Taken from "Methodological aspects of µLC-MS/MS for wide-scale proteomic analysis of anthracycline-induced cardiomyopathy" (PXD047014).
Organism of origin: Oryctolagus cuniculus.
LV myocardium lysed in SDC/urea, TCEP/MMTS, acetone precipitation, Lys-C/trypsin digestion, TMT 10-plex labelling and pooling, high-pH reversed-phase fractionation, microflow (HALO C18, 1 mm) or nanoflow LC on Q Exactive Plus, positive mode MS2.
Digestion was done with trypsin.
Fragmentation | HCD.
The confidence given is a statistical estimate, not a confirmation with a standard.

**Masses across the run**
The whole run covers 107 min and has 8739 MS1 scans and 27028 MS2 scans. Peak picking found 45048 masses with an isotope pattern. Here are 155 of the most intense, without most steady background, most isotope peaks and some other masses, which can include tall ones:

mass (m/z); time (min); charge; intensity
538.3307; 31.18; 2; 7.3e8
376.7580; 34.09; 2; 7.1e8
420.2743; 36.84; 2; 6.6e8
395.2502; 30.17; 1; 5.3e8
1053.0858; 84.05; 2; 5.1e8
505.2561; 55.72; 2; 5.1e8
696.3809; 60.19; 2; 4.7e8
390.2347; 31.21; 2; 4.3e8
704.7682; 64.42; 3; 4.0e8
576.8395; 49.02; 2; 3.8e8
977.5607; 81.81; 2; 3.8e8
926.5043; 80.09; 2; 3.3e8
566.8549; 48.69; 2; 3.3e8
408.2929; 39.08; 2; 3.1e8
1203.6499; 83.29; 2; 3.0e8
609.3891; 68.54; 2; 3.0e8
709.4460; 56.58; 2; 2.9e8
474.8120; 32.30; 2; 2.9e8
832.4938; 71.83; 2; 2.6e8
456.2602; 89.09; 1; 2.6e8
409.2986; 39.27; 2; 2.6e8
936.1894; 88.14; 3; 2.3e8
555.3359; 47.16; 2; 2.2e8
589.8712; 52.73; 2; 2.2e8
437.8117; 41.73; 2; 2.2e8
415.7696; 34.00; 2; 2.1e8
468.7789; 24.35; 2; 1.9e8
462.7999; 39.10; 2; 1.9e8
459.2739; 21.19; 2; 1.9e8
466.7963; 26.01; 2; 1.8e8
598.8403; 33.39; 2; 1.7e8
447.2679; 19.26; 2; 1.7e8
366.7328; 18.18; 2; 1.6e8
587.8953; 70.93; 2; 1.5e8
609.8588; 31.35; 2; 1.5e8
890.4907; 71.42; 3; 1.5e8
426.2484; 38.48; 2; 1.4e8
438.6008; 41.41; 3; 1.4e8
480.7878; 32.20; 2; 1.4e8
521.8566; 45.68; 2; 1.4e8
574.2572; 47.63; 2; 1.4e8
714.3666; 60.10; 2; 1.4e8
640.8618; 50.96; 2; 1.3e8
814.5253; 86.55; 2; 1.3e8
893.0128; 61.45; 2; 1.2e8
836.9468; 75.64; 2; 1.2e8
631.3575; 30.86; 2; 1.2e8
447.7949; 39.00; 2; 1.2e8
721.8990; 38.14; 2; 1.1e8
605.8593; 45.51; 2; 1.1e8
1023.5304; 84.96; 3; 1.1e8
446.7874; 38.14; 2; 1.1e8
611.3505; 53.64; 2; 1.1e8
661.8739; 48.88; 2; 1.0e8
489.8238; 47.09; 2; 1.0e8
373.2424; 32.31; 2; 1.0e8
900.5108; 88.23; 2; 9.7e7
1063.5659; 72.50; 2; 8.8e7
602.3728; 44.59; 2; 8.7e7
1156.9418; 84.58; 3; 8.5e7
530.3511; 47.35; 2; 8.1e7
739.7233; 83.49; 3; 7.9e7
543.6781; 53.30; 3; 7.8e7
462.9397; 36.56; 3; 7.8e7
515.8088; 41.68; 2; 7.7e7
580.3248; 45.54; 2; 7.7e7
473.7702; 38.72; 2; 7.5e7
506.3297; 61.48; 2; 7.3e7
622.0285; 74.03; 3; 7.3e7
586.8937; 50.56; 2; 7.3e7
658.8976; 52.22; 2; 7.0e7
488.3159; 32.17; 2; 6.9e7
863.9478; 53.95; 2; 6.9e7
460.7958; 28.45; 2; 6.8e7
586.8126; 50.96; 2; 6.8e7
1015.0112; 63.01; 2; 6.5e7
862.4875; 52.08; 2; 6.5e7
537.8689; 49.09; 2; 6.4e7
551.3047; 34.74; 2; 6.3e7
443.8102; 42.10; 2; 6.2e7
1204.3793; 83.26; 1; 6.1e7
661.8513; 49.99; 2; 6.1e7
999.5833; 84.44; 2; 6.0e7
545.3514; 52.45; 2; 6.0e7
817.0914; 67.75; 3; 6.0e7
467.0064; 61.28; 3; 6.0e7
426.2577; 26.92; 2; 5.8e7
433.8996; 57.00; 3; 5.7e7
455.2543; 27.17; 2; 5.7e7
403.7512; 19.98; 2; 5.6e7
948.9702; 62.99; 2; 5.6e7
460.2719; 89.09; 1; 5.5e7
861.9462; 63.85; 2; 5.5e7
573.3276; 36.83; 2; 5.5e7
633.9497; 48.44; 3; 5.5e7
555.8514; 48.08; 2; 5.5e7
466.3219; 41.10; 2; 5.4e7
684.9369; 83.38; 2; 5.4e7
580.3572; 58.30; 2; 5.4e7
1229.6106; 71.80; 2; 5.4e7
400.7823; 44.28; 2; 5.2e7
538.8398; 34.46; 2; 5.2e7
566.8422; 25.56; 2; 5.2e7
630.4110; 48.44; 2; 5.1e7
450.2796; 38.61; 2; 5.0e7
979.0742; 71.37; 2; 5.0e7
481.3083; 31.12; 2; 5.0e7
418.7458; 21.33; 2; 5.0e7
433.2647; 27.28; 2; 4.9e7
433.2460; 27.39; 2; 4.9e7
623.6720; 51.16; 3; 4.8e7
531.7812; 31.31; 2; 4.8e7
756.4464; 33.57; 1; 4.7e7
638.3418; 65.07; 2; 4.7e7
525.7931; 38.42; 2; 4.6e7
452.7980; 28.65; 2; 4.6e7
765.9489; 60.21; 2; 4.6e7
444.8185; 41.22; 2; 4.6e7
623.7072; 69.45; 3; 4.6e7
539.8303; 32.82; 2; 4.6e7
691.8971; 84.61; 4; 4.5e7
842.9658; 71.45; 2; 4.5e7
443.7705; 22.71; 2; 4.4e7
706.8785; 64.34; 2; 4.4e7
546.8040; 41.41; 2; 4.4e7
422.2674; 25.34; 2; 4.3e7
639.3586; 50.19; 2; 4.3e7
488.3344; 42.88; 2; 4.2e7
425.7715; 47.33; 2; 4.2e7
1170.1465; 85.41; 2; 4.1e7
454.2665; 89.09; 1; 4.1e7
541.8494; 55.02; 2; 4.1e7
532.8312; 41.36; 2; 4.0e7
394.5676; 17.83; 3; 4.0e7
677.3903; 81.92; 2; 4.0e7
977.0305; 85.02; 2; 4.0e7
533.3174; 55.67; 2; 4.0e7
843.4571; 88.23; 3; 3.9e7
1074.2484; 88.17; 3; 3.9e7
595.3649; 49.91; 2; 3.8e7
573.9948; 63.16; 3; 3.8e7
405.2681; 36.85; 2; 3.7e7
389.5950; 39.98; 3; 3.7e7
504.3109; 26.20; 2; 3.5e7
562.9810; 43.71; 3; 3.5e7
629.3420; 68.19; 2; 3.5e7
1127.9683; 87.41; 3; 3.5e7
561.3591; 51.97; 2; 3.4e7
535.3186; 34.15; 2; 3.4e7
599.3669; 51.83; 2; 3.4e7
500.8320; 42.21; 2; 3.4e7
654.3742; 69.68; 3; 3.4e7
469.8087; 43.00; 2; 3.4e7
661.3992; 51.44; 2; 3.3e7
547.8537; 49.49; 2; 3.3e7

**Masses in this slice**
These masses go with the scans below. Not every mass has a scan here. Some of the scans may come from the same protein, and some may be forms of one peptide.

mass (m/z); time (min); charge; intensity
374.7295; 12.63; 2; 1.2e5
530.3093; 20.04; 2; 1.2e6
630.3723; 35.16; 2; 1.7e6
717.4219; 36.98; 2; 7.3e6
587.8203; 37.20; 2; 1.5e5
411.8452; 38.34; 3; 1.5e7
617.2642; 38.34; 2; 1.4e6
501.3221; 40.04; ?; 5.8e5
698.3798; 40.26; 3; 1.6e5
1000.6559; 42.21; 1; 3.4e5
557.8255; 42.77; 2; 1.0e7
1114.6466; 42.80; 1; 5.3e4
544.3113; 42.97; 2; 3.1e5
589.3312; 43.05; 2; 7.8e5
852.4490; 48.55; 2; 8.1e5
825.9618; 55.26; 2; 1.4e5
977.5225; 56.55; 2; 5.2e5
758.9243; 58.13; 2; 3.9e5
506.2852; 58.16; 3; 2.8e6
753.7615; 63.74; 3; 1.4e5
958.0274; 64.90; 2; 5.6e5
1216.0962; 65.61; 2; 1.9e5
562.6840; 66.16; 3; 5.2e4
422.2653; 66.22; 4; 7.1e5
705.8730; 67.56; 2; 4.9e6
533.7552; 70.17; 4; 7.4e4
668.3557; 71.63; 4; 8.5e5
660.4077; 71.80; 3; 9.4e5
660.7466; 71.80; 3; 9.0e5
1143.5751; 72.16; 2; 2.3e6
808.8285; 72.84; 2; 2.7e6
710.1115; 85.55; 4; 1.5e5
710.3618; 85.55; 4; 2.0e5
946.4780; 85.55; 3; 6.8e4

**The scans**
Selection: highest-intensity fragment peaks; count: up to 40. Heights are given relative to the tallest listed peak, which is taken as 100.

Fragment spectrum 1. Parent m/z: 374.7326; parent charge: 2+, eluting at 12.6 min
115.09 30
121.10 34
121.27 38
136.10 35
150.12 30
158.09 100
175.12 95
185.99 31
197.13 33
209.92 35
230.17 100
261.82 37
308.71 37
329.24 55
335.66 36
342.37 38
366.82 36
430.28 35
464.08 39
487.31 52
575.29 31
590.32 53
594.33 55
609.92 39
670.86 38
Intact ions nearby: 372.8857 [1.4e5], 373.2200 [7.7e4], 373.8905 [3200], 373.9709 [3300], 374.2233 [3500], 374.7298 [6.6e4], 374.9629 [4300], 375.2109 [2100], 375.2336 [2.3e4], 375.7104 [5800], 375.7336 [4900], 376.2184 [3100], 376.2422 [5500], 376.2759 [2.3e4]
Annotation: nothing assigned
Sequence: unknown

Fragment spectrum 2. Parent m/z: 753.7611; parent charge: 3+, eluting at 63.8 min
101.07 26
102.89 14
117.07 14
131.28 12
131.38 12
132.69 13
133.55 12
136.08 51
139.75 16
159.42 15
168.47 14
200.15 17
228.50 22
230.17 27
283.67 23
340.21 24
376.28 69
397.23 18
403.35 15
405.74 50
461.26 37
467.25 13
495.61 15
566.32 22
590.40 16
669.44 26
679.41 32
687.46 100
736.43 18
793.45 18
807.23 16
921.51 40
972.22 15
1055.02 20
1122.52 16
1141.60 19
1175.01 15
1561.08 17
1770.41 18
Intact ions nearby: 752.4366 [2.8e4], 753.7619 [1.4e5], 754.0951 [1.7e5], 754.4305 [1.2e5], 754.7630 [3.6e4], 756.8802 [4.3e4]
Annotation: imm(Q) = 101.07, imm(Y) = 136.08, cleaved tag = 230.17, b3++ = 283.67, b4++ = 340.21, y1 = 376.28, b6++ = 397.23, b7++ = 461.26, b3 = 566.32, y3 = 590.40, y4-H2O = 669.44, b4 = 679.41, y4 = 687.46, b5 = 736.43, b6 = 793.45, b7 = 921.51, b9 = 1141.60
Sequence: [+229.1629]-HQALGGQYGVQGFPTIK[+229.1629]
P(correct): 0.99
Protein: Protein disulfide-isomerase A6 (PDIA6, G1T4H3)

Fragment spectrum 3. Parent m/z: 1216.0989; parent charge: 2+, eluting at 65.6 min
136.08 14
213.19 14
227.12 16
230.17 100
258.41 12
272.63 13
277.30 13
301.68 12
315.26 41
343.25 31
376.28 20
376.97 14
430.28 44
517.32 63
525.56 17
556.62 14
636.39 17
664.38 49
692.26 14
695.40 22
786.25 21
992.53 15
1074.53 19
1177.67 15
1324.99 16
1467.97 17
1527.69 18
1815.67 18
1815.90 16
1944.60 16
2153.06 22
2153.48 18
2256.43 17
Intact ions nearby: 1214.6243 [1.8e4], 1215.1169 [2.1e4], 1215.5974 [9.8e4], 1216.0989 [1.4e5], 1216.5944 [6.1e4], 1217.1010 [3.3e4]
Annotation: imm(Y) = 136.08, cleaved tag = 230.17, a1 = 315.26, b1 = 343.25, y1 = 376.28, b2 = 430.28, b3 = 517.32, a4 = 636.39, b4 = 664.38, y4 = 695.40, y7 = 1074.53
Sequence: [+229.1629]-ISSFPESESYSYETSMK[+229.1629] with an M+1 precursor
P(correct): 0.90
Protein: Microtubule associated protein 1B (MAP1B, A0A5F9DI35)

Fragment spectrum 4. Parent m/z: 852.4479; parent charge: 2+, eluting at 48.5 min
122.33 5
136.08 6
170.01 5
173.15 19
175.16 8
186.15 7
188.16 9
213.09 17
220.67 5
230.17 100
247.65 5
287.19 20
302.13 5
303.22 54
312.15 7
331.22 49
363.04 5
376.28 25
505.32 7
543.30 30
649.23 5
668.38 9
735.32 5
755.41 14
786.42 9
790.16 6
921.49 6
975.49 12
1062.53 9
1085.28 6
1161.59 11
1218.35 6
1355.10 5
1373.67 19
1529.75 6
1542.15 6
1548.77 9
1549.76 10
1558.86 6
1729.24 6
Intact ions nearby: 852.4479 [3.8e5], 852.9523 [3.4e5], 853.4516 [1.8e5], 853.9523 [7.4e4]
Annotation: imm(Y) = 136.08, PD internal = 213.09, cleaved tag = 230.17, DVS internal = 302.13, a1 = 303.22, PDV internal = 312.15, b1 = 331.22, y1 = 376.28, y2 = 505.32, b3 = 543.30, y3 = 668.38, y4 = 755.41, b6 = 786.42, y6 = 975.49, y7 = 1062.53, y8 = 1161.59, y10 = 1373.67
Sequence: [+229.1629]-TPDVSGYSYEK[+229.1629]
P(correct): 0.99
Protein: Microtubule associated protein 1B (MAP1B, A0A5F9DI35)

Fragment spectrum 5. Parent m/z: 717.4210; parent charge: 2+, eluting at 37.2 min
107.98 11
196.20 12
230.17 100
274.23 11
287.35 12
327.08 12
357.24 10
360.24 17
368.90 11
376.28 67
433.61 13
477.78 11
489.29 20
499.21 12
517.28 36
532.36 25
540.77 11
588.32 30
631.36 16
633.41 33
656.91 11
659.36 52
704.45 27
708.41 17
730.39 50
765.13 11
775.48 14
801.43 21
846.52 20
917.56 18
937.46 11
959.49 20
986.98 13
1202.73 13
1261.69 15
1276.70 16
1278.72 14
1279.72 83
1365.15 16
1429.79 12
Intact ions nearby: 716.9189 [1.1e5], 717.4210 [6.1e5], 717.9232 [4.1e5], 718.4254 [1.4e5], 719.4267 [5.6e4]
Annotation: cleaved tag = 230.17, a2 = 360.24, y1 = 376.28, a3 = 489.29, b3 = 517.28, y3 = 532.36, b4 = 588.32, a5 = 631.36, y4 = 633.41, b5 = 659.36, y5 = 704.45, parent-H2O++ = 708.41, b6 = 730.39, y6 = 775.48, b7 = 801.43, y7 = 846.52, y8 = 917.56, b9 = 959.49
Sequence: [+229.1629]-GTEAAAATGVK[+229.1629]
P(correct): 0.99
Protein: Serpin family A member 3 (SERPINA3, G1TM88)

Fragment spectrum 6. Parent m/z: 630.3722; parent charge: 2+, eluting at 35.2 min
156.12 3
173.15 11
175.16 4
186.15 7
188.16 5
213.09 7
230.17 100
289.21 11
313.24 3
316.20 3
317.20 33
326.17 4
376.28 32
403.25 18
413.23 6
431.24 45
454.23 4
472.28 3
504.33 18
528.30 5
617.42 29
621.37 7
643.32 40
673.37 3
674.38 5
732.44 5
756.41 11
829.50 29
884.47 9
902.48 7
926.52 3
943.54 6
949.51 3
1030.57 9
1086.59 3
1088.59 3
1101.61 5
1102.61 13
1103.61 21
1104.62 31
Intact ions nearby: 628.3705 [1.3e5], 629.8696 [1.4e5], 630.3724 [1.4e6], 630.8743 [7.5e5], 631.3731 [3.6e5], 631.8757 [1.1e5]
Annotation: PD internal = 213.09, cleaved tag = 230.17, a1 = 289.21, b1 = 317.20, PDL internal = 326.17, y1 = 376.28, a2 = 403.25, b2-H2O = 413.23, b2 = 431.24, PDLQ internal = 454.23, y6++ = 472.28, y2 = 504.33, b3 = 528.30, y3 = 617.42, parent-H2O++ = 621.37, b4 = 643.32, y4 = 732.44, b5 = 756.41, y5 = 829.50, b6 = 884.47, y6 = 943.54
Sequence: [+229.1629]-SNPDLQK[+229.1629]
P(correct): 0.99
Protein: Kelch-like protein 41 (KLHL41, G1TQY6)

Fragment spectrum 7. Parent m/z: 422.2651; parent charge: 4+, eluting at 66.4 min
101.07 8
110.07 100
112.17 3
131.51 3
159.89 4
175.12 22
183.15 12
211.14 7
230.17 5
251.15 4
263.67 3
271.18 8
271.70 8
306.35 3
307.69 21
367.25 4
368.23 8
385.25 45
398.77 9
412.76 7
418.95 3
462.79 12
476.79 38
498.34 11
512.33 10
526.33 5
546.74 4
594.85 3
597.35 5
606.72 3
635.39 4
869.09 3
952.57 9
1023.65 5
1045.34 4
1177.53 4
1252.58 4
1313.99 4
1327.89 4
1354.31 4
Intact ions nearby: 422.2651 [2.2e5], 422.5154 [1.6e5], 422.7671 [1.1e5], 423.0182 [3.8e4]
Annotation: imm(Q) = 101.07, imm(H) = 110.07, y1 = 175.12, PL-CO internal = 183.15, PL internal = 211.14, cleaved tag = 230.17, HL internal = 251.15, y2-NH3 = 271.18, b3++ = 307.69, y3-H2O = 367.25, y3-NH3 = 368.23, y3 = 385.25, b5++ = 412.76, b6++ = 476.79, y4 = 498.34, b7++ = 526.33, b8++ = 594.85, b3-NH3 = 597.35, y5 = 635.39, b6 = 952.57
Sequence: [+229.1629]-LRDPLQVHLPLR
P(correct): 0.99
Protein: Calcium uniporter protein (MCU, G1T890)

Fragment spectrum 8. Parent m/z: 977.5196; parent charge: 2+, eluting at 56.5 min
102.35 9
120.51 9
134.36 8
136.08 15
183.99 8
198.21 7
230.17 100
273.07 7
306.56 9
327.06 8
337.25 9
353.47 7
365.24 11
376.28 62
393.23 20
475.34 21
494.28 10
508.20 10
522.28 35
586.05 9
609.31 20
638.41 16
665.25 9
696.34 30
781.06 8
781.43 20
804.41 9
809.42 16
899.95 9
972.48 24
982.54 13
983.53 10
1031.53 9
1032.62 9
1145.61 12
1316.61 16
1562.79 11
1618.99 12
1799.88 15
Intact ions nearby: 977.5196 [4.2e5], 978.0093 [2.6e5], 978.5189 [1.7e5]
Annotation: imm(Y) = 136.08, cleaved tag = 230.17, a1 = 365.24, y1 = 376.28, b1 = 393.23, y2 = 475.34, a2 = 494.28, YSQE internal = 508.20, b2 = 522.28, b3 = 609.31, y3 = 638.41, b4 = 696.34, a5 = 781.43, b5 = 809.42, b6 = 972.48, y6 = 982.54, y7 = 1145.61, b9 = 1316.61
Sequence: [+229.1629]-YESSLYSQEYVK[+229.1629]
P(correct): 0.99
Protein: Microtubule associated protein 1B (MAP1B, A0A5F9DI35)

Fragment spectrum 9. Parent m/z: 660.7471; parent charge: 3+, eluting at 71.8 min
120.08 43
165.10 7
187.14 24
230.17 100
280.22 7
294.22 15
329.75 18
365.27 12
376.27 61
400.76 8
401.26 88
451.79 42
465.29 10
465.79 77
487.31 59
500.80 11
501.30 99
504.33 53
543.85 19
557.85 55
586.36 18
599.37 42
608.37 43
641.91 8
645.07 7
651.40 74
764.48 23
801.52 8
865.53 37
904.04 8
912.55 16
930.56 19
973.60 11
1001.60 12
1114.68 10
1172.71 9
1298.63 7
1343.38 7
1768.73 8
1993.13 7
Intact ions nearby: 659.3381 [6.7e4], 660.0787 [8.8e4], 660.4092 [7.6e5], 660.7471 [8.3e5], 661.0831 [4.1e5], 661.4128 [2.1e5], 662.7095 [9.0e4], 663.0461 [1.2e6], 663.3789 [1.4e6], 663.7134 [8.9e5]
Annotation: imm(F) = 120.08, cleaved tag = 230.17, b1++ = 294.22, y1 = 376.27, b3++ = 401.26, b4++ = 465.79, y2-NH3 = 487.31, b5++ = 501.30, y2 = 504.33, b6++ = 557.85, b7-H2O++ = 599.37, b7++ = 608.37, y3 = 651.40, y4 = 764.48, b3 = 801.52, y5 = 865.53, b4-H2O = 912.55, b4 = 930.56, a5 = 973.60, b5 = 1001.60, b6 = 1114.68
Sequence: [+229.1629]-K[+229.1629]VDEAITLFQK[+229.1629] with an M+1 precursor
P(correct): 0.99
Protein: Valine--tRNA ligase (VARS1, G1TWP4)

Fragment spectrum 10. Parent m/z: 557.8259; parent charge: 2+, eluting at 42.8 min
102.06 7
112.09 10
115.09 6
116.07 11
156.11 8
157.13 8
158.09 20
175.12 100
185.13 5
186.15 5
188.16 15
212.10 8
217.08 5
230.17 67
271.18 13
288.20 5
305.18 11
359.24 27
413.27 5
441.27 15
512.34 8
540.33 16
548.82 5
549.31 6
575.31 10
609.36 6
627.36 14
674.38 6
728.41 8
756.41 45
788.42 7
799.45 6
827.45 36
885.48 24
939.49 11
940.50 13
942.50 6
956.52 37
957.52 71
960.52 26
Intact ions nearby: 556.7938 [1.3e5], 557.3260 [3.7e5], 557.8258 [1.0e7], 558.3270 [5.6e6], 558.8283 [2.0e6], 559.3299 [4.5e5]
Annotation: imm(E) = 102.06, imm(R-NH3) = 112.09, AL-CO internal = 157.13, y1-NH3 = 158.09, y1 = 175.12, AL internal = 185.13, SE internal = 217.08, cleaved tag = 230.17, y2-NH3 = 271.18, y2 = 288.20, y3 = 359.24, a2 = 413.27, b2 = 441.27, a3 = 512.34, b3 = 540.33, parent-H2O++ = 548.82, parent-NH3++ = 549.31, y5 = 575.31, b4-H2O = 609.36, b4 = 627.36, y6 = 674.38, a5 = 728.41, b5 = 756.41, y7 = 788.42, a6 = 799.45, b6 = 827.45
Sequence: [+229.1629]-PNVSEALR
P(correct): 0.99
Protein: Alpha-ketoglutarate dehydrogenase subunit 4 (KGD4, G1SNJ3)

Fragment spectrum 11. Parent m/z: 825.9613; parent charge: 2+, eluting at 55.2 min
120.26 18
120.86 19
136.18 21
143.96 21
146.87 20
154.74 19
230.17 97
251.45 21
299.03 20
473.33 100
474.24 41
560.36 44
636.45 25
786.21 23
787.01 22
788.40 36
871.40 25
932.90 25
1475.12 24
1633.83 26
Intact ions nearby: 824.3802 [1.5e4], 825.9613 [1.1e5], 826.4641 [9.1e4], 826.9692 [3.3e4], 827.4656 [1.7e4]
Annotation: cleaved tag = 230.17, y2 = 473.33, b2 = 474.24, y3 = 560.36, b6 = 788.40
Sequence: [+229.1629]-EDGGTVGVFSPK[+229.1629]
P(correct): 0.90
Protein: Kinesin family member 1C (KIF1C, G1U2J0)

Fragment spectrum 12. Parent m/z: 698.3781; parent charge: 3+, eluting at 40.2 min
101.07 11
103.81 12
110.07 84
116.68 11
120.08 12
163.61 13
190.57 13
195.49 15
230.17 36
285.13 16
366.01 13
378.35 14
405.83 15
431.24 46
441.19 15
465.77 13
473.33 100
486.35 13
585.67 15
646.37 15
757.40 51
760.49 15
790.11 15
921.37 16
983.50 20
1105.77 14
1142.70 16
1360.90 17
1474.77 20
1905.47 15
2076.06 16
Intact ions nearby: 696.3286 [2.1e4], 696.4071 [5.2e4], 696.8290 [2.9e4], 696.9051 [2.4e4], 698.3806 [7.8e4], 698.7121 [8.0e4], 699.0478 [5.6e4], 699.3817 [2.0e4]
Annotation: imm(Q) = 101.07, imm(H) = 110.07, imm(F) = 120.08, cleaved tag = 230.17, HF internal = 285.13, b3 = 431.24, y2 = 473.33, b6 = 757.40, b8 = 983.50
Sequence: [+229.1629]-GSGPTQPEPQHFQPK[+229.1629]
P(correct): 0.70
Protein: Kinesin family member 1C (KIF1C, G1U2J0), if the peptide is right

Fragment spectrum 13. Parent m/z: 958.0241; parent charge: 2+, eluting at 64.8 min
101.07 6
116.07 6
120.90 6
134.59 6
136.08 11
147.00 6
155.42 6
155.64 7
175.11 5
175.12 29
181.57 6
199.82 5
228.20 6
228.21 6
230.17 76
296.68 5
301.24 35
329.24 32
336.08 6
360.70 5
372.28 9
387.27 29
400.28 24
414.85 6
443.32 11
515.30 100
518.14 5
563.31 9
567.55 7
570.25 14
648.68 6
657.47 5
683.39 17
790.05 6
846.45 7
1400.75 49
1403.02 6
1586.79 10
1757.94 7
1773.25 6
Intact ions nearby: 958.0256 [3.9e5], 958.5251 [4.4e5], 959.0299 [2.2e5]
Annotation: imm(Q) = 101.07, imm(Y) = 136.08, y1 = 175.12, cleaved tag = 230.17, a1 = 301.24, b1 = 329.24, a2 = 372.28, y3 = 387.27, b2 = 400.28, b3 = 515.30, PTQQD internal = 570.25, b5 = 683.39, b6 = 846.45, y12 = 1400.75
Sequence: [+229.1629]-VADPAYLPTQQDVLR
P(correct): 0.90
Protein: Guanine nucleotide-binding protein subunit alpha (GNAQ, G1TBW7)

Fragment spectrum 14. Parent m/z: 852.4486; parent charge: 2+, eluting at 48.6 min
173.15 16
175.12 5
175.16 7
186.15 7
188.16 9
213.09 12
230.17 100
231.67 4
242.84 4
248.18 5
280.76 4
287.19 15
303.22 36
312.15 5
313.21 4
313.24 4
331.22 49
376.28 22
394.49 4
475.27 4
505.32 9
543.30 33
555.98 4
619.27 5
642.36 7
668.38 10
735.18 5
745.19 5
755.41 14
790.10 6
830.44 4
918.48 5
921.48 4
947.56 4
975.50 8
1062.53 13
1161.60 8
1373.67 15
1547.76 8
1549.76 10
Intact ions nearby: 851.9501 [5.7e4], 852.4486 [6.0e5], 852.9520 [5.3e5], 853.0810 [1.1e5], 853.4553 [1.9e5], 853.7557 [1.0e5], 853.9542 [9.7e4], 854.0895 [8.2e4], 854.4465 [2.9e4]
Same precursor as scan 4 and at about the same time. The peaks in common include that scan's y1, y2, y3, y4, y6, y7, y8 and y10.
Annotation: PD internal = 213.09, cleaved tag = 230.17, a1 = 303.22, PDV internal = 312.15, b1 = 331.22, y1 = 376.28, y2 = 505.32, b3 = 543.30, PDVSGY internal = 619.27, b4 = 642.36, y3 = 668.38, y4 = 755.41, y5 = 918.48, y6 = 975.50, y7 = 1062.53, y8 = 1161.60, y10 = 1373.67
Sequence: [+229.1629]-TPDVSGYSYEK[+229.1629]
P(correct): 0.99
Protein: Microtubule associated protein 1B (MAP1B, A0A5F9DI35)

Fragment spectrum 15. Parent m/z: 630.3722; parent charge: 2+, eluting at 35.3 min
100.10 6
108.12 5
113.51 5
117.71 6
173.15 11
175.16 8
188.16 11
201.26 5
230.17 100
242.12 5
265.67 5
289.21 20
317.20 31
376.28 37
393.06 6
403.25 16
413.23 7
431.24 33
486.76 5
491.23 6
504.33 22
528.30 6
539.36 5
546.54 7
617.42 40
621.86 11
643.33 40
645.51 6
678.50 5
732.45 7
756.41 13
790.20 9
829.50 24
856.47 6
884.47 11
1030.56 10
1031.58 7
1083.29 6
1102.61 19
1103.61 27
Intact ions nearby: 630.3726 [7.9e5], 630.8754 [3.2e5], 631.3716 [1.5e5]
The same precursor as scan 6 and at about the same time. Recurring here: that scan's b4, b5, b6, y1, y2, y3, y4 and y5.
Annotation: cleaved tag = 230.17, a1 = 289.21, b1 = 317.20, y1 = 376.28, a2 = 403.25, b2-H2O = 413.23, b2 = 431.24, y2 = 504.33, b3 = 528.30, y3 = 617.42, parent-NH3++ = 621.86, b4 = 643.33, y4 = 732.45, b5 = 756.41, y5 = 829.50, a6 = 856.47, b6 = 884.47
Sequence: [+229.1629]-SNPDLQK[+229.1629]
P(correct): 0.99
Protein: Kelch-like protein 41 (KLHL41, G1TQY6)

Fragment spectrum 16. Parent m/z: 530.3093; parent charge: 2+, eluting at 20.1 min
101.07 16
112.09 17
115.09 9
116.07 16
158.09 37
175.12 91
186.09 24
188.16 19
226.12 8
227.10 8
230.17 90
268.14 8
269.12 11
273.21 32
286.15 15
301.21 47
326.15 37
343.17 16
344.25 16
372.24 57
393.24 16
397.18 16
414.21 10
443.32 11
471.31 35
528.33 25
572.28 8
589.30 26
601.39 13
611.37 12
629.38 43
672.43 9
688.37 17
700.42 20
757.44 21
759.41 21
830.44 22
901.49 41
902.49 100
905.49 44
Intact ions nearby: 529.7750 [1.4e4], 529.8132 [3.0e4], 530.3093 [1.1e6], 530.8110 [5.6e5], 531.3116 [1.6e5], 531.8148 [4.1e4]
Annotation: imm(Q) = 101.07, imm(R-NH3) = 112.09, y1-NH3 = 158.09, y1 = 175.12, GQ internal = 186.09, cleaved tag = 230.17, a1 = 273.21, y2-NH3 = 286.15, b1 = 301.21, y3-NH3 = 343.17, a2 = 344.25, b2 = 372.24, y4-NH3 = 414.21, a3 = 443.32, b3 = 471.31, b4 = 528.33, y6-NH3 = 572.28, y6 = 589.30, a5 = 601.39, b5-H2O = 611.37, b5 = 629.38, a6 = 672.43, y7 = 688.37, b6 = 700.42, b7 = 757.44, y8 = 759.41
Sequence: [+229.1629]-AAVGTAGQR
P(correct): 0.99
Protein: aldehyde dehydrogenase (NAD(+)) (ALDH7A1, A0A5F9DE25)

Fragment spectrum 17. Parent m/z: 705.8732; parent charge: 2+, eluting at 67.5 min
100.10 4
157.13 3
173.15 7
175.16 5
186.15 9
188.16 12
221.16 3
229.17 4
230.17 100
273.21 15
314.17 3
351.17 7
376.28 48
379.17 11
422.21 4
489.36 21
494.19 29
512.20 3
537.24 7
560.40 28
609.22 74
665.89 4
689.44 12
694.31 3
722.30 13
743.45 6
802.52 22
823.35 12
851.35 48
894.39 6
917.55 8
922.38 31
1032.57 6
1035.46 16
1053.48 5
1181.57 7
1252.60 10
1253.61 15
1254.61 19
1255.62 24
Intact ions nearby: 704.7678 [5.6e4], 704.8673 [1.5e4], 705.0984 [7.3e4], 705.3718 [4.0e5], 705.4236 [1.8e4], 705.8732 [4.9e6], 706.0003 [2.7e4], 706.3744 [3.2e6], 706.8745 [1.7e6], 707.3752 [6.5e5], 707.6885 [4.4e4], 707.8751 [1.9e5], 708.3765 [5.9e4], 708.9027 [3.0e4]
Annotation: cleaved tag = 230.17, LEA internal = 314.17, a1 = 351.17, y1 = 376.28, b1 = 379.17, y2 = 489.36, b2 = 494.19, y3 = 560.40, b3 = 609.22, y4 = 689.44, a4 = 694.31, b4 = 722.30, y5 = 802.52, a5 = 823.35, b5 = 851.35, a6 = 894.39, y6 = 917.55, b6 = 922.38, y7 = 1032.57, b7 = 1035.46
Sequence: [+229.1629]-C[+45.9877]DDLEALK[+229.1629]
P(correct): 0.99
Protein: Integrin beta (ITGB1, G1SK33)

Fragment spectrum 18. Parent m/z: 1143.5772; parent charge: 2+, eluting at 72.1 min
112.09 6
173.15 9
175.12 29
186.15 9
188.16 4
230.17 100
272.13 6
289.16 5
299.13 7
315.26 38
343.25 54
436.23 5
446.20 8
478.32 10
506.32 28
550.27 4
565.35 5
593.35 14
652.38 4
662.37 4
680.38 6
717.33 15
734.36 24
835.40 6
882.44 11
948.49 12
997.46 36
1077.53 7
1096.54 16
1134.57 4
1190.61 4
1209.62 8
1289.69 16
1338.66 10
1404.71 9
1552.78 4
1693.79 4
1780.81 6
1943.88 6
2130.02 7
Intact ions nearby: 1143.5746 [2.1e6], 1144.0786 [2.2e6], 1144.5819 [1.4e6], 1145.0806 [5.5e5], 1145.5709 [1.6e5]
Annotation: imm(R-NH3) = 112.09, y1 = 175.12, cleaved tag = 230.17, y2-NH3 = 272.13, y2 = 289.16, PSN internal = 299.13, a1 = 315.26, b1 = 343.25, y3 = 436.23, PSNF internal = 446.20, a2 = 478.32, b2 = 506.32, y4 = 550.27, a3 = 565.35, b3 = 593.35, a4 = 652.38, b4-H2O = 662.37, b4 = 680.38, y6-NH3 = 717.33, y6 = 734.36, y7 = 835.40, b6 = 882.44, y8 = 948.49, b7 = 997.46, y9 = 1077.53, b8 = 1096.54, parent-H2O++ = 1134.57, y10 = 1190.61, b9 = 1209.62, y11 = 1289.69, b10 = 1338.66, y12 = 1404.71, b12 = 1552.78, y15 = 1693.79, y17 = 1943.88
Sequence: [+229.1629]-LYSSSDDVIELTPSNFNR
P(correct): 0.99
Protein: Protein disulfide-isomerase A6 (PDIA6, G1T4H3)

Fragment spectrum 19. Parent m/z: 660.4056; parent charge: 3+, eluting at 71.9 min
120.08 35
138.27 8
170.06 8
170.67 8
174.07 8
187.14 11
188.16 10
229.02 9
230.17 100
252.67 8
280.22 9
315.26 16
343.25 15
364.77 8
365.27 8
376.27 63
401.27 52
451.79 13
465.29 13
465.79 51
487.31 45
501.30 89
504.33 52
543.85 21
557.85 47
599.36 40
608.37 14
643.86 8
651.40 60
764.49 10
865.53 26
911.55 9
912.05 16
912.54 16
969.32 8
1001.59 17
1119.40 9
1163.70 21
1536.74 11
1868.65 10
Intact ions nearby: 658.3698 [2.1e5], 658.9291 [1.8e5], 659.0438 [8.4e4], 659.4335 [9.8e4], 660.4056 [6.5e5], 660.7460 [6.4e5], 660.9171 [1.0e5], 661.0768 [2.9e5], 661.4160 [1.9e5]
Annotation: imm(F) = 120.08, cleaved tag = 230.17, y2++ = 252.67, y1 = 376.27, b3++ = 401.27, b4++ = 465.79, y2-NH3 = 487.31, b5++ = 501.30, y2 = 504.33, b6++ = 557.85, b7-H2O++ = 599.36, b7++ = 608.37, y3 = 651.40, y4 = 764.49, y5 = 865.53, b5 = 1001.59
Sequence: [+229.1629]-K[+229.1629]VDEAITLFQK[+229.1629]
P(correct): 0.90
Protein: Valine--tRNA ligase (VARS1, G1TWP4)

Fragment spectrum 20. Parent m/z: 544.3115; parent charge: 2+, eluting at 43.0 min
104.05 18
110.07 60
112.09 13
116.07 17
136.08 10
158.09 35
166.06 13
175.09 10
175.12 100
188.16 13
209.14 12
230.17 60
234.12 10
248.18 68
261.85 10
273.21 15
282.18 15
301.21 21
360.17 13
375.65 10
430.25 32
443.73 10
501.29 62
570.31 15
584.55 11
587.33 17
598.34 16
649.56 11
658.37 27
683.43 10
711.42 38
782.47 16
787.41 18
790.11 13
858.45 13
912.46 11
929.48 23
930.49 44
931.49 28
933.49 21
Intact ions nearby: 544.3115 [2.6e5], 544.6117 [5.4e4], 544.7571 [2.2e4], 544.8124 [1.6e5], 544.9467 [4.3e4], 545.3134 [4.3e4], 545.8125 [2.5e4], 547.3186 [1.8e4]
Annotation: imm(M) = 104.05, imm(R-NH3) = 112.09, y1-NH3 = 158.09, y1 = 175.12, cleaved tag = 230.17, a1 = 273.21, APL internal = 282.18, b1 = 301.21, y3-NH3 = 360.17, b2 = 430.25, b3 = 501.29, y5-NH3 = 570.31, y5 = 587.33, b4 = 598.34, y6 = 658.37, a5 = 683.43, b5 = 711.42, b6 = 782.47, y7 = 787.41
Sequence: [+229.1629]-AEAPLAMR
P(correct): 0.95
Protein: Complement component C1q receptor (CD93, G1T857)

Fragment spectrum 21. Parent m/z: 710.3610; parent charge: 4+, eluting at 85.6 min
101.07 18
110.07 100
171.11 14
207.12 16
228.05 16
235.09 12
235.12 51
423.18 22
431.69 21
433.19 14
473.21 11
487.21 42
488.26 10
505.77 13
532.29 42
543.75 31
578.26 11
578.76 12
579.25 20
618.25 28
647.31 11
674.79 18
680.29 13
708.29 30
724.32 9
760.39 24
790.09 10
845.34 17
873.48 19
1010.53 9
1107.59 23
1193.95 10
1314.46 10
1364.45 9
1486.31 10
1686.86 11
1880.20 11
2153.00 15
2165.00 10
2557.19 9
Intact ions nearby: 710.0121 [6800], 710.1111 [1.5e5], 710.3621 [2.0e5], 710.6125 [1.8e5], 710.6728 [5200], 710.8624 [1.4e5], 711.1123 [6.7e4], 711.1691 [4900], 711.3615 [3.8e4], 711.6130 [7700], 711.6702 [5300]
Annotation: imm(Q) = 101.07, imm(H) = 110.07, VA internal = 171.11, PH-CO internal = 207.12, PH internal = 235.12, b5++ = 423.18, C[+45.9877]IVA internal = 433.19, b6++ = 487.21, y10++ = 505.77, y6 = 532.29, b7++ = 543.75, b3 = 579.25, b8++ = 618.25, y7 = 647.31, b9++ = 674.79, a4 = 680.29, b4 = 708.29, b10++ = 724.32, y8 = 760.39, b5 = 845.34, y9 = 873.48, y10 = 1010.53, y11 = 1107.59
Sequence: [+229.1629]-AC[+45.9877]EEHQLC[+45.9877]IVAVLPHILDTGAAGR with an M+1 precursor
P(correct): 0.99
Protein: Protein disulfide-isomerase A6 (PDIA6, G1T4H3)

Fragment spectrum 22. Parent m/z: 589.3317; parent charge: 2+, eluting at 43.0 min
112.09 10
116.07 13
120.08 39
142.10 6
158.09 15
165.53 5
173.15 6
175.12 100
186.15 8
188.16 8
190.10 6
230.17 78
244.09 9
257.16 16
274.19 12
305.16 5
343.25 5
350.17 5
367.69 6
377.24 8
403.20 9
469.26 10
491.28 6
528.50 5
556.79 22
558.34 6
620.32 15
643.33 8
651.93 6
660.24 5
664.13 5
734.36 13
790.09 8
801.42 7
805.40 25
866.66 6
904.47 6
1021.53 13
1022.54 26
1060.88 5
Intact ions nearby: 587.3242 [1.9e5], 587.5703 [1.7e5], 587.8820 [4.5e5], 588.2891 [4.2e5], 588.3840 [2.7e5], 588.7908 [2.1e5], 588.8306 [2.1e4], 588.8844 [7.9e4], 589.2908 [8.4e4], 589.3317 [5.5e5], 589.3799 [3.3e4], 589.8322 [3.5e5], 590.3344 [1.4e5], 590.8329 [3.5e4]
Annotation: imm(R-NH3) = 112.09, imm(F) = 120.08, y1-NH3 = 158.09, y1 = 175.12, cleaved tag = 230.17, NE internal = 244.09, y2-NH3 = 257.16, y2 = 274.19, b1 = 377.24, b2 = 491.28, y5 = 558.34, b3 = 620.32, b4 = 734.36, y7 = 801.42, b5 = 805.40, b6 = 904.47
Sequence: [+229.1629]-FNENAVVR
P(correct): 0.99
Protein: Galectin (A0A5F9CV04)

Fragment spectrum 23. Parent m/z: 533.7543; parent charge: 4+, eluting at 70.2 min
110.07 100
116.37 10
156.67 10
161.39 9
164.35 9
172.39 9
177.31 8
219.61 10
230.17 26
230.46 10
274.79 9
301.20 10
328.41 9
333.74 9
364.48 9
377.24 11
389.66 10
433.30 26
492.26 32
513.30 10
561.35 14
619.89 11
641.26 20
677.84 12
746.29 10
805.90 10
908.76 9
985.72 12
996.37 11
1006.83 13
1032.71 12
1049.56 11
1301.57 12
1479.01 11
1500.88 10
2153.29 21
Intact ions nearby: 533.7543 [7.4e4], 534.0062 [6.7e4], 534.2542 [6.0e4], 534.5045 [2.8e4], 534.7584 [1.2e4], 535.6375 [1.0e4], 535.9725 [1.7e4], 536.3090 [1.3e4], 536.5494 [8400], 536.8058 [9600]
Annotation: imm(H) = 110.07, cleaved tag = 230.17, b1 = 377.24, b4++ = 389.66, y2 = 433.30, b2 = 492.26, y7-NH3++ = 513.30, y3 = 561.35, b3 = 641.26, y9++ = 677.84
Sequence: [+229.1629]-FDC[+45.9877]HYC[+45.9877]RDPLQGK[+229.1629]
P(correct): 0.99
Protein: Four and a half LIM domains protein 1 (FHL1, G1U6H6)

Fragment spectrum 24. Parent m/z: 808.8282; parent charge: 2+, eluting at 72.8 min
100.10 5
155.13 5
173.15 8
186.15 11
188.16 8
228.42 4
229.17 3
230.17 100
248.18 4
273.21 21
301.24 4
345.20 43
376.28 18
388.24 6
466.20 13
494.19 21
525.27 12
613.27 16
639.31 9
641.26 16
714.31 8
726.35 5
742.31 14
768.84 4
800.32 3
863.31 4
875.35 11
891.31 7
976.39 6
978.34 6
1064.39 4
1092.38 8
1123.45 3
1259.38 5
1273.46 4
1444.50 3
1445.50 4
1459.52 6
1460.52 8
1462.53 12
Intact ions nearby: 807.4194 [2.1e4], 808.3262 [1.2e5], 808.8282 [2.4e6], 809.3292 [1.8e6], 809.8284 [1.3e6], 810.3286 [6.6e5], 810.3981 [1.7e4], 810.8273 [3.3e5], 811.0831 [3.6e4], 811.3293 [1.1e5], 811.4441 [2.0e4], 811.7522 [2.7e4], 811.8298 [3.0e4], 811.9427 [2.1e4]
Annotation: cleaved tag = 230.17, b1 = 345.20, y1 = 376.28, a2 = 466.20, b2 = 494.19, y2 = 525.27, a3 = 613.27, y3 = 639.31, b3 = 641.26, a4 = 714.31, y4 = 726.35, b4 = 742.31, parent-NH3++ = 800.32, a5 = 863.31, y5 = 875.35, b5 = 891.31, y6 = 976.39, b6 = 978.34, a7 = 1064.39, b7 = 1092.38
Sequence: [+229.1629]-DC[+45.9877]FTC[+45.9877]SNC[+45.9877]K[+229.1629]
P(correct): 0.99
Protein: Four and a half LIM domains protein 1 (FHL1, G1U6H6)

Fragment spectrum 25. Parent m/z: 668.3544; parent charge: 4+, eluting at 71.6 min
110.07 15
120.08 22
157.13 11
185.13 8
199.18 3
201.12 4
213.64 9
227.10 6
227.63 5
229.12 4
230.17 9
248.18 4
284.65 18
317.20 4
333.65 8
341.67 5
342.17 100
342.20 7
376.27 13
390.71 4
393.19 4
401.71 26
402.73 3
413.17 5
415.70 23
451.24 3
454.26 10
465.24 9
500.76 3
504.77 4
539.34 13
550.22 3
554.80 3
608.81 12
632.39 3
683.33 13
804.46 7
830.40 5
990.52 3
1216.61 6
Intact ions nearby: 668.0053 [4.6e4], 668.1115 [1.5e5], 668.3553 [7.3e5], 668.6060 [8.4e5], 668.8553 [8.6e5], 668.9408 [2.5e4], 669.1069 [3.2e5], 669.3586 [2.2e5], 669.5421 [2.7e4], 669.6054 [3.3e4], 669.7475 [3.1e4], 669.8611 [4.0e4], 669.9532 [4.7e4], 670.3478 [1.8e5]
Annotation: imm(H) = 110.07, imm(F) = 120.08, AI-CO internal = 157.13, AI internal = 185.13, LD-CO internal = 201.12, PE internal = 227.10, b2++ = 227.63, LD internal = 229.12, cleaved tag = 230.17, b3++ = 284.65, b1 = 317.20, b4-NH3++ = 333.65, b4++ = 342.17, y1 = 376.27, y4++ = 402.73, PEGE internal = 413.17, b5++ = 415.70, b2 = 454.26, b6++ = 465.24, b7++ = 500.76, y2 = 539.34, PEGEH internal = 550.22, y8++ = 608.81, b4 = 683.33, y4 = 804.46, b5 = 830.40, y6 = 990.52, y8 = 1216.61
Sequence: [+229.1629]-SHNDFVAILDLPEGEHQYK[+229.1629]
P(correct): 0.99
Protein: Protein kinase AMP-activated non-catalytic subunit beta 2 (PRKAB2, A0A5F9DHV9)

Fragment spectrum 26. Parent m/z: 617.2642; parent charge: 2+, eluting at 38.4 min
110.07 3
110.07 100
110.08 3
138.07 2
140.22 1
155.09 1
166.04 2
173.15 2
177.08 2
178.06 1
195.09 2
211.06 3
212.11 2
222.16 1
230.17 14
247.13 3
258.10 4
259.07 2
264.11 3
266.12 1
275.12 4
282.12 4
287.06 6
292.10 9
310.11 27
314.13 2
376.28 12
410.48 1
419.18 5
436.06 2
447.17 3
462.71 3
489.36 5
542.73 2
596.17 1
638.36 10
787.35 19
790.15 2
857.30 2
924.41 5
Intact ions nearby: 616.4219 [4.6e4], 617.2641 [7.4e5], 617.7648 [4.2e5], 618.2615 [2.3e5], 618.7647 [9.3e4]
Annotation: imm(H) = 110.07, GH internal = 195.09, cleaved tag = 230.17, HH-CO internal = 247.13, HC[+45.9877]-CO internal = 259.07, HH internal = 275.12, a3 = 282.12, HC[+45.9877] internal = 287.06, b3-H2O = 292.10, b3 = 310.11, y1 = 376.28, a4 = 419.18, HC[+45.9877]C[+45.9877] internal = 436.06, b4 = 447.17, y5++ = 462.71, y2 = 489.36, b5 = 596.17, y3 = 638.36, y4 = 787.35, y5 = 924.41
Sequence: DGHHC[+45.9877]C[+45.9877]LK[+229.1629]
P(correct): 0.99
Protein: Four and a half LIM domains protein 1 (FHL1, G1U6H6)

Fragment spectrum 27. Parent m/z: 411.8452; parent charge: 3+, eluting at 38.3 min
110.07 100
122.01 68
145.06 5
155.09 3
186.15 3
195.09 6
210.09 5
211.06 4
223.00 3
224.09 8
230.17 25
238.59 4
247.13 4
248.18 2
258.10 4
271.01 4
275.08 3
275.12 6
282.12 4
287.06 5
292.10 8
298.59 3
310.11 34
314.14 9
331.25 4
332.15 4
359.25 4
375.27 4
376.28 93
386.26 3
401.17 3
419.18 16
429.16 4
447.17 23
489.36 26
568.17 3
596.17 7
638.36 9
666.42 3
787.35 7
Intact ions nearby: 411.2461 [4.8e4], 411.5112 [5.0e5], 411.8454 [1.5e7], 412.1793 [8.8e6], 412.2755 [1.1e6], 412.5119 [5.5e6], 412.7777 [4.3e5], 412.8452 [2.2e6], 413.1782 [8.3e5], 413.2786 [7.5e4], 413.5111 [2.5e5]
The same neutral mass as scan 26, in a different charge state and at about the same time. Recurring here: scan 26's b3, b4, b5, y1, y2, y3 and y4.
Annotation: imm(H) = 110.07, a2 = 145.06, GH internal = 195.09, b4++ = 224.09, cleaved tag = 230.17, HH-CO internal = 247.13, HH internal = 275.12, a3 = 282.12, HC[+45.9877] internal = 287.06, b3-H2O = 292.10, b5++ = 298.59, b3 = 310.11, GHH internal = 332.15, y1-NH3 = 359.25, y1 = 376.28, a4 = 419.18, b4-H2O = 429.16, b4 = 447.17, y2 = 489.36, a5 = 568.17, b5 = 596.17, y3 = 638.36, y4 = 787.35
Sequence: DGHHC[+45.9877]C[+45.9877]LK[+229.1629]
P(correct): 0.99
Protein: Four and a half LIM domains protein 1 (FHL1, G1U6H6)

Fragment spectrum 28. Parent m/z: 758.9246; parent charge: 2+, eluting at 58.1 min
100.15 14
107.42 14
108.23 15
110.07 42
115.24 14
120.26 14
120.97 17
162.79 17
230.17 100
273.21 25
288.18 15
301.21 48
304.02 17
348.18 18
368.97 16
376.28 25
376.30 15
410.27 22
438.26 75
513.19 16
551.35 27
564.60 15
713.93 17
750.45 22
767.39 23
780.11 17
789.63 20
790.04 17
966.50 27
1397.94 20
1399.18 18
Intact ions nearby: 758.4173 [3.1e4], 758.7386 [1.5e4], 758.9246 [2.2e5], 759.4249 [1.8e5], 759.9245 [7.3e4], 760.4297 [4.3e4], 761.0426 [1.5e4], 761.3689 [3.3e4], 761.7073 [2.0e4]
Annotation: imm(H) = 110.07, cleaved tag = 230.17, a1 = 273.21, b1 = 301.21, y1 = 376.28, a2 = 410.27, b2 = 438.26, b3 = 551.35, b5 = 750.45, y4 = 767.39, y6 = 966.50
Sequence: [+229.1629]-AHIAQLC[+45.9877]EK[+229.1629]
P(correct): 0.98
Protein: Clathrin heavy chain (CLTC, A0A5F9DCD4)

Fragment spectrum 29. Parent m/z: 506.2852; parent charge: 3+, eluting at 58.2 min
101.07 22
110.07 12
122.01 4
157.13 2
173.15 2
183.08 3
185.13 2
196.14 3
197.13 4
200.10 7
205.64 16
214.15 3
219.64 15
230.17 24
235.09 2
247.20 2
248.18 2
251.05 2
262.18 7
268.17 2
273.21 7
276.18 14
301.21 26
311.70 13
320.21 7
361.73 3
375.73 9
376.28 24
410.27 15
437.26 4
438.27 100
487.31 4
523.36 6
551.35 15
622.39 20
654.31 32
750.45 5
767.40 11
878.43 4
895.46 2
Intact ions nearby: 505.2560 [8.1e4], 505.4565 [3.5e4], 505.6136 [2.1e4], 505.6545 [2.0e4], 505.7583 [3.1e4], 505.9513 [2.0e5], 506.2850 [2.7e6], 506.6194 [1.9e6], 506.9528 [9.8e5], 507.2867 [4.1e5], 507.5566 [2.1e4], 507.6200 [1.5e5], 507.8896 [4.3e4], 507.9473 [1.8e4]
The same neutral mass as scan 28, in a different charge state and at about the same time. Shared peaks include scan 28's b1, b2, b3, b5, y1 and y4.
Annotation: imm(Q) = 101.07, imm(H) = 110.07, IA-CO internal = 157.13, IA internal = 185.13, AQ internal = 200.10, b2++ = 219.64, cleaved tag = 230.17, a1 = 273.21, b3++ = 276.18, b1 = 301.21, b4++ = 311.70, b5++ = 375.73, y1 = 376.28, a2 = 410.27, b2 = 438.27, y2-H2O = 487.31, a3 = 523.36, b3 = 551.35, b4 = 622.39, y3 = 654.31, b5 = 750.45, y4 = 767.40, y5-NH3 = 878.43, y5 = 895.46
Sequence: [+229.1629]-AHIAQLC[+45.9877]EK[+229.1629]
P(correct): 0.99
Protein: Clathrin heavy chain (CLTC, A0A5F9DCD4)

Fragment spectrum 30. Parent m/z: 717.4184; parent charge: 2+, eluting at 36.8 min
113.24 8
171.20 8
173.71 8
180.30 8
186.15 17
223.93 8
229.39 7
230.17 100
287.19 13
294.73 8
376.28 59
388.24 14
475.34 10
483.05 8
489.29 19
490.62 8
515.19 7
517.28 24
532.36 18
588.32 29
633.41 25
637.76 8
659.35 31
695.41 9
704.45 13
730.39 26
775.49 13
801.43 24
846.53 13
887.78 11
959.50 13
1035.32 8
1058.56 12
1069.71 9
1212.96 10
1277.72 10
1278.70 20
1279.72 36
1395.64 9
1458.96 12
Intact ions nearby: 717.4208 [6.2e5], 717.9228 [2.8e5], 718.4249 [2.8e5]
Same precursor as scan 5 and at about the same time. Shared peaks include scan 5's b7, b9, y1, y3, y4, y5, y6 and y7.
Annotation: cleaved tag = 230.17, b1 = 287.19, y1 = 376.28, b2 = 388.24, y2 = 475.34, a3 = 489.29, b3 = 517.28, y3 = 532.36, b4 = 588.32, y4 = 633.41, b5 = 659.35, y5 = 704.45, b6 = 730.39, y6 = 775.49, b7 = 801.43, y7 = 846.53, b9 = 959.50, b10 = 1058.56
Sequence: [+229.1629]-GTEAAAATGVK[+229.1629]
P(correct): 0.90
Protein: Serpin family A member 3 (SERPINA3, G1TM88)

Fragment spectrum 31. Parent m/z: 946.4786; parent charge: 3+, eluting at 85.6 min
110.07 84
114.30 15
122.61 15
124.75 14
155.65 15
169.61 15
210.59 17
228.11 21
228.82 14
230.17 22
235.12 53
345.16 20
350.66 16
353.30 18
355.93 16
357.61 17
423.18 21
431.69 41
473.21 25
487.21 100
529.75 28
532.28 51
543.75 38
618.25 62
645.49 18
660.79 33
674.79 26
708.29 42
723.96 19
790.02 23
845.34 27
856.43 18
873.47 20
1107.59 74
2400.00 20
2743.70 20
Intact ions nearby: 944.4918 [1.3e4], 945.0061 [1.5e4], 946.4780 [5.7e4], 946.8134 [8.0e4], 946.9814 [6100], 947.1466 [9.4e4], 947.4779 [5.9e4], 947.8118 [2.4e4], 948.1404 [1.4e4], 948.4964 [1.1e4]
Annotation: imm(H) = 110.07, cleaved tag = 230.17, PH internal = 235.12, b5++ = 423.18, b6++ = 487.21, y6 = 532.28, b7++ = 543.75, b8++ = 618.25, b9++ = 674.79, b4 = 708.29, b5 = 845.34, y9 = 873.47, y11 = 1107.59
Sequence: [+229.1629]-AC[+45.9877]EEHQLC[+45.9877]IVAVLPHILDTGAAGR
P(correct): 0.90
Protein: Protein disulfide-isomerase A6 (PDIA6, G1T4H3)

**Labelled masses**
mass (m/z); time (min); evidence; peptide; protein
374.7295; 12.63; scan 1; unassigned; -
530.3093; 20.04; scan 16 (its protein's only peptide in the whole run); [+229.1629]-AAVGTAGQR; ALDH7A1 (rests on one peptide)
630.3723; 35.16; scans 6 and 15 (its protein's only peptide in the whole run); [+229.1629]-SNPDLQK[+229.1629]; KLHL41 (rests on one peptide)
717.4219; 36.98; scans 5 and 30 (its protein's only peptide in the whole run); [+229.1629]-GTEAAAATGVK[+229.1629]; SERPINA3 (rests on one peptide)
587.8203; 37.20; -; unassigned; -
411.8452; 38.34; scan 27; DGHHC[+45.9877]C[+45.9877]LK[+229.1629]; FHL1
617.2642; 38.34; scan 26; DGHHC[+45.9877]C[+45.9877]LK[+229.1629]; FHL1
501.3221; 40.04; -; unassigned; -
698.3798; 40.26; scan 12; [+229.1629]-GSGPTQPEPQHFQPK[+229.1629] (uncertain); KIF1C, if the peptide is right
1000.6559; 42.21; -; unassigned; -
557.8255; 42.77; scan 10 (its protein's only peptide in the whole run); [+229.1629]-PNVSEALR; KGD4 (rests on one peptide)
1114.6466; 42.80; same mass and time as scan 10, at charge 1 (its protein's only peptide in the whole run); [+229.1629]-PNVSEALR; KGD4 (rests on one peptide)
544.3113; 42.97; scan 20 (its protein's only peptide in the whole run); [+229.1629]-AEAPLAMR; CD93 (rests on one peptide)
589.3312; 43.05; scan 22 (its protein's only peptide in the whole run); [+229.1629]-FNENAVVR; Galectin (A0A5F9CV04) (rests on one peptide)
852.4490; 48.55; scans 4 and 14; [+229.1629]-TPDVSGYSYEK[+229.1629]; MAP1B
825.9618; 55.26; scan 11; [+229.1629]-EDGGTVGVFSPK[+229.1629]; KIF1C
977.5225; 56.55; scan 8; [+229.1629]-YESSLYSQEYVK[+229.1629]; MAP1B
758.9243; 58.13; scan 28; [+229.1629]-AHIAQLC[+45.9877]EK[+229.1629]; CLTC
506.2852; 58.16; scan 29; [+229.1629]-AHIAQLC[+45.9877]EK[+229.1629]; CLTC
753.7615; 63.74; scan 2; [+229.1629]-HQALGGQYGVQGFPTIK[+229.1629]; PDIA6
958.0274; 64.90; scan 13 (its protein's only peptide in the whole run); [+229.1629]-VADPAYLPTQQDVLR; GNAQ (rests on one peptide)
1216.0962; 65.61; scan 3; [+229.1629]-ISSFPESESYSYETSMK[+229.1629] with an M+1 precursor; MAP1B
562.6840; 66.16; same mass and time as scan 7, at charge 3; [+229.1629]-LRDPLQVHLPLR; MCU
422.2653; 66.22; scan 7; [+229.1629]-LRDPLQVHLPLR; MCU
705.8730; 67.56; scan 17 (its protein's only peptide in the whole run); [+229.1629]-C[+45.9877]DDLEALK[+229.1629]; ITGB1 (rests on one peptide)
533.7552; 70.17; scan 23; [+229.1629]-FDC[+45.9877]HYC[+45.9877]RDPLQGK[+229.1629]; FHL1
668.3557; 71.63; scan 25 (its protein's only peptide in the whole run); [+229.1629]-SHNDFVAILDLPEGEHQYK[+229.1629]; PRKAB2 (rests on one peptide)
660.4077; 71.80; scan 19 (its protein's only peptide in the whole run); [+229.1629]-K[+229.1629]VDEAITLFQK[+229.1629]; VARS1 (rests on one peptide)
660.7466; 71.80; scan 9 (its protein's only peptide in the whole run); [+229.1629]-K[+229.1629]VDEAITLFQK[+229.1629] with an M+1 precursor; VARS1 (rests on one peptide)
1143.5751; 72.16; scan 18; [+229.1629]-LYSSSDDVIELTPSNFNR; PDIA6
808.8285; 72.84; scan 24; [+229.1629]-DC[+45.9877]FTC[+45.9877]SNC[+45.9877]K[+229.1629]; FHL1
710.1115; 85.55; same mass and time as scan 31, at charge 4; [+229.1629]-AC[+45.9877]EEHQLC[+45.9877]IVAVLPHILDTGAAGR; PDIA6
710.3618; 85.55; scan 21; [+229.1629]-AC[+45.9877]EEHQLC[+45.9877]IVAVLPHILDTGAAGR with an M+1 precursor; PDIA6
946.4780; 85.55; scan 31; [+229.1629]-AC[+45.9877]EEHQLC[+45.9877]IVAVLPHILDTGAAGR; PDIA6

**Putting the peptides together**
- Scans 2, 18, 21 and 31: 3 peptides of Protein disulfide-isomerase A6 (PDIA6, G1T4H3). These scans cover residues 20-37, 86-102 and 290-313 of its 440 residues.
- Scans 3, 4, 8 and 14: 3 peptides of Microtubule associated protein 1B (MAP1B, A0A5F9DI35). These scans cover residues 1052-1063, 1854-1864 and 1902-1918 of its 2355 residues.
- Scans 23, 24, 26 and 27: 3 peptides of Four and a half LIM domains protein 1 (FHL1, G1U6H6). These scans cover residues 34-46, 52-59 and 154-162 of its 309 residues.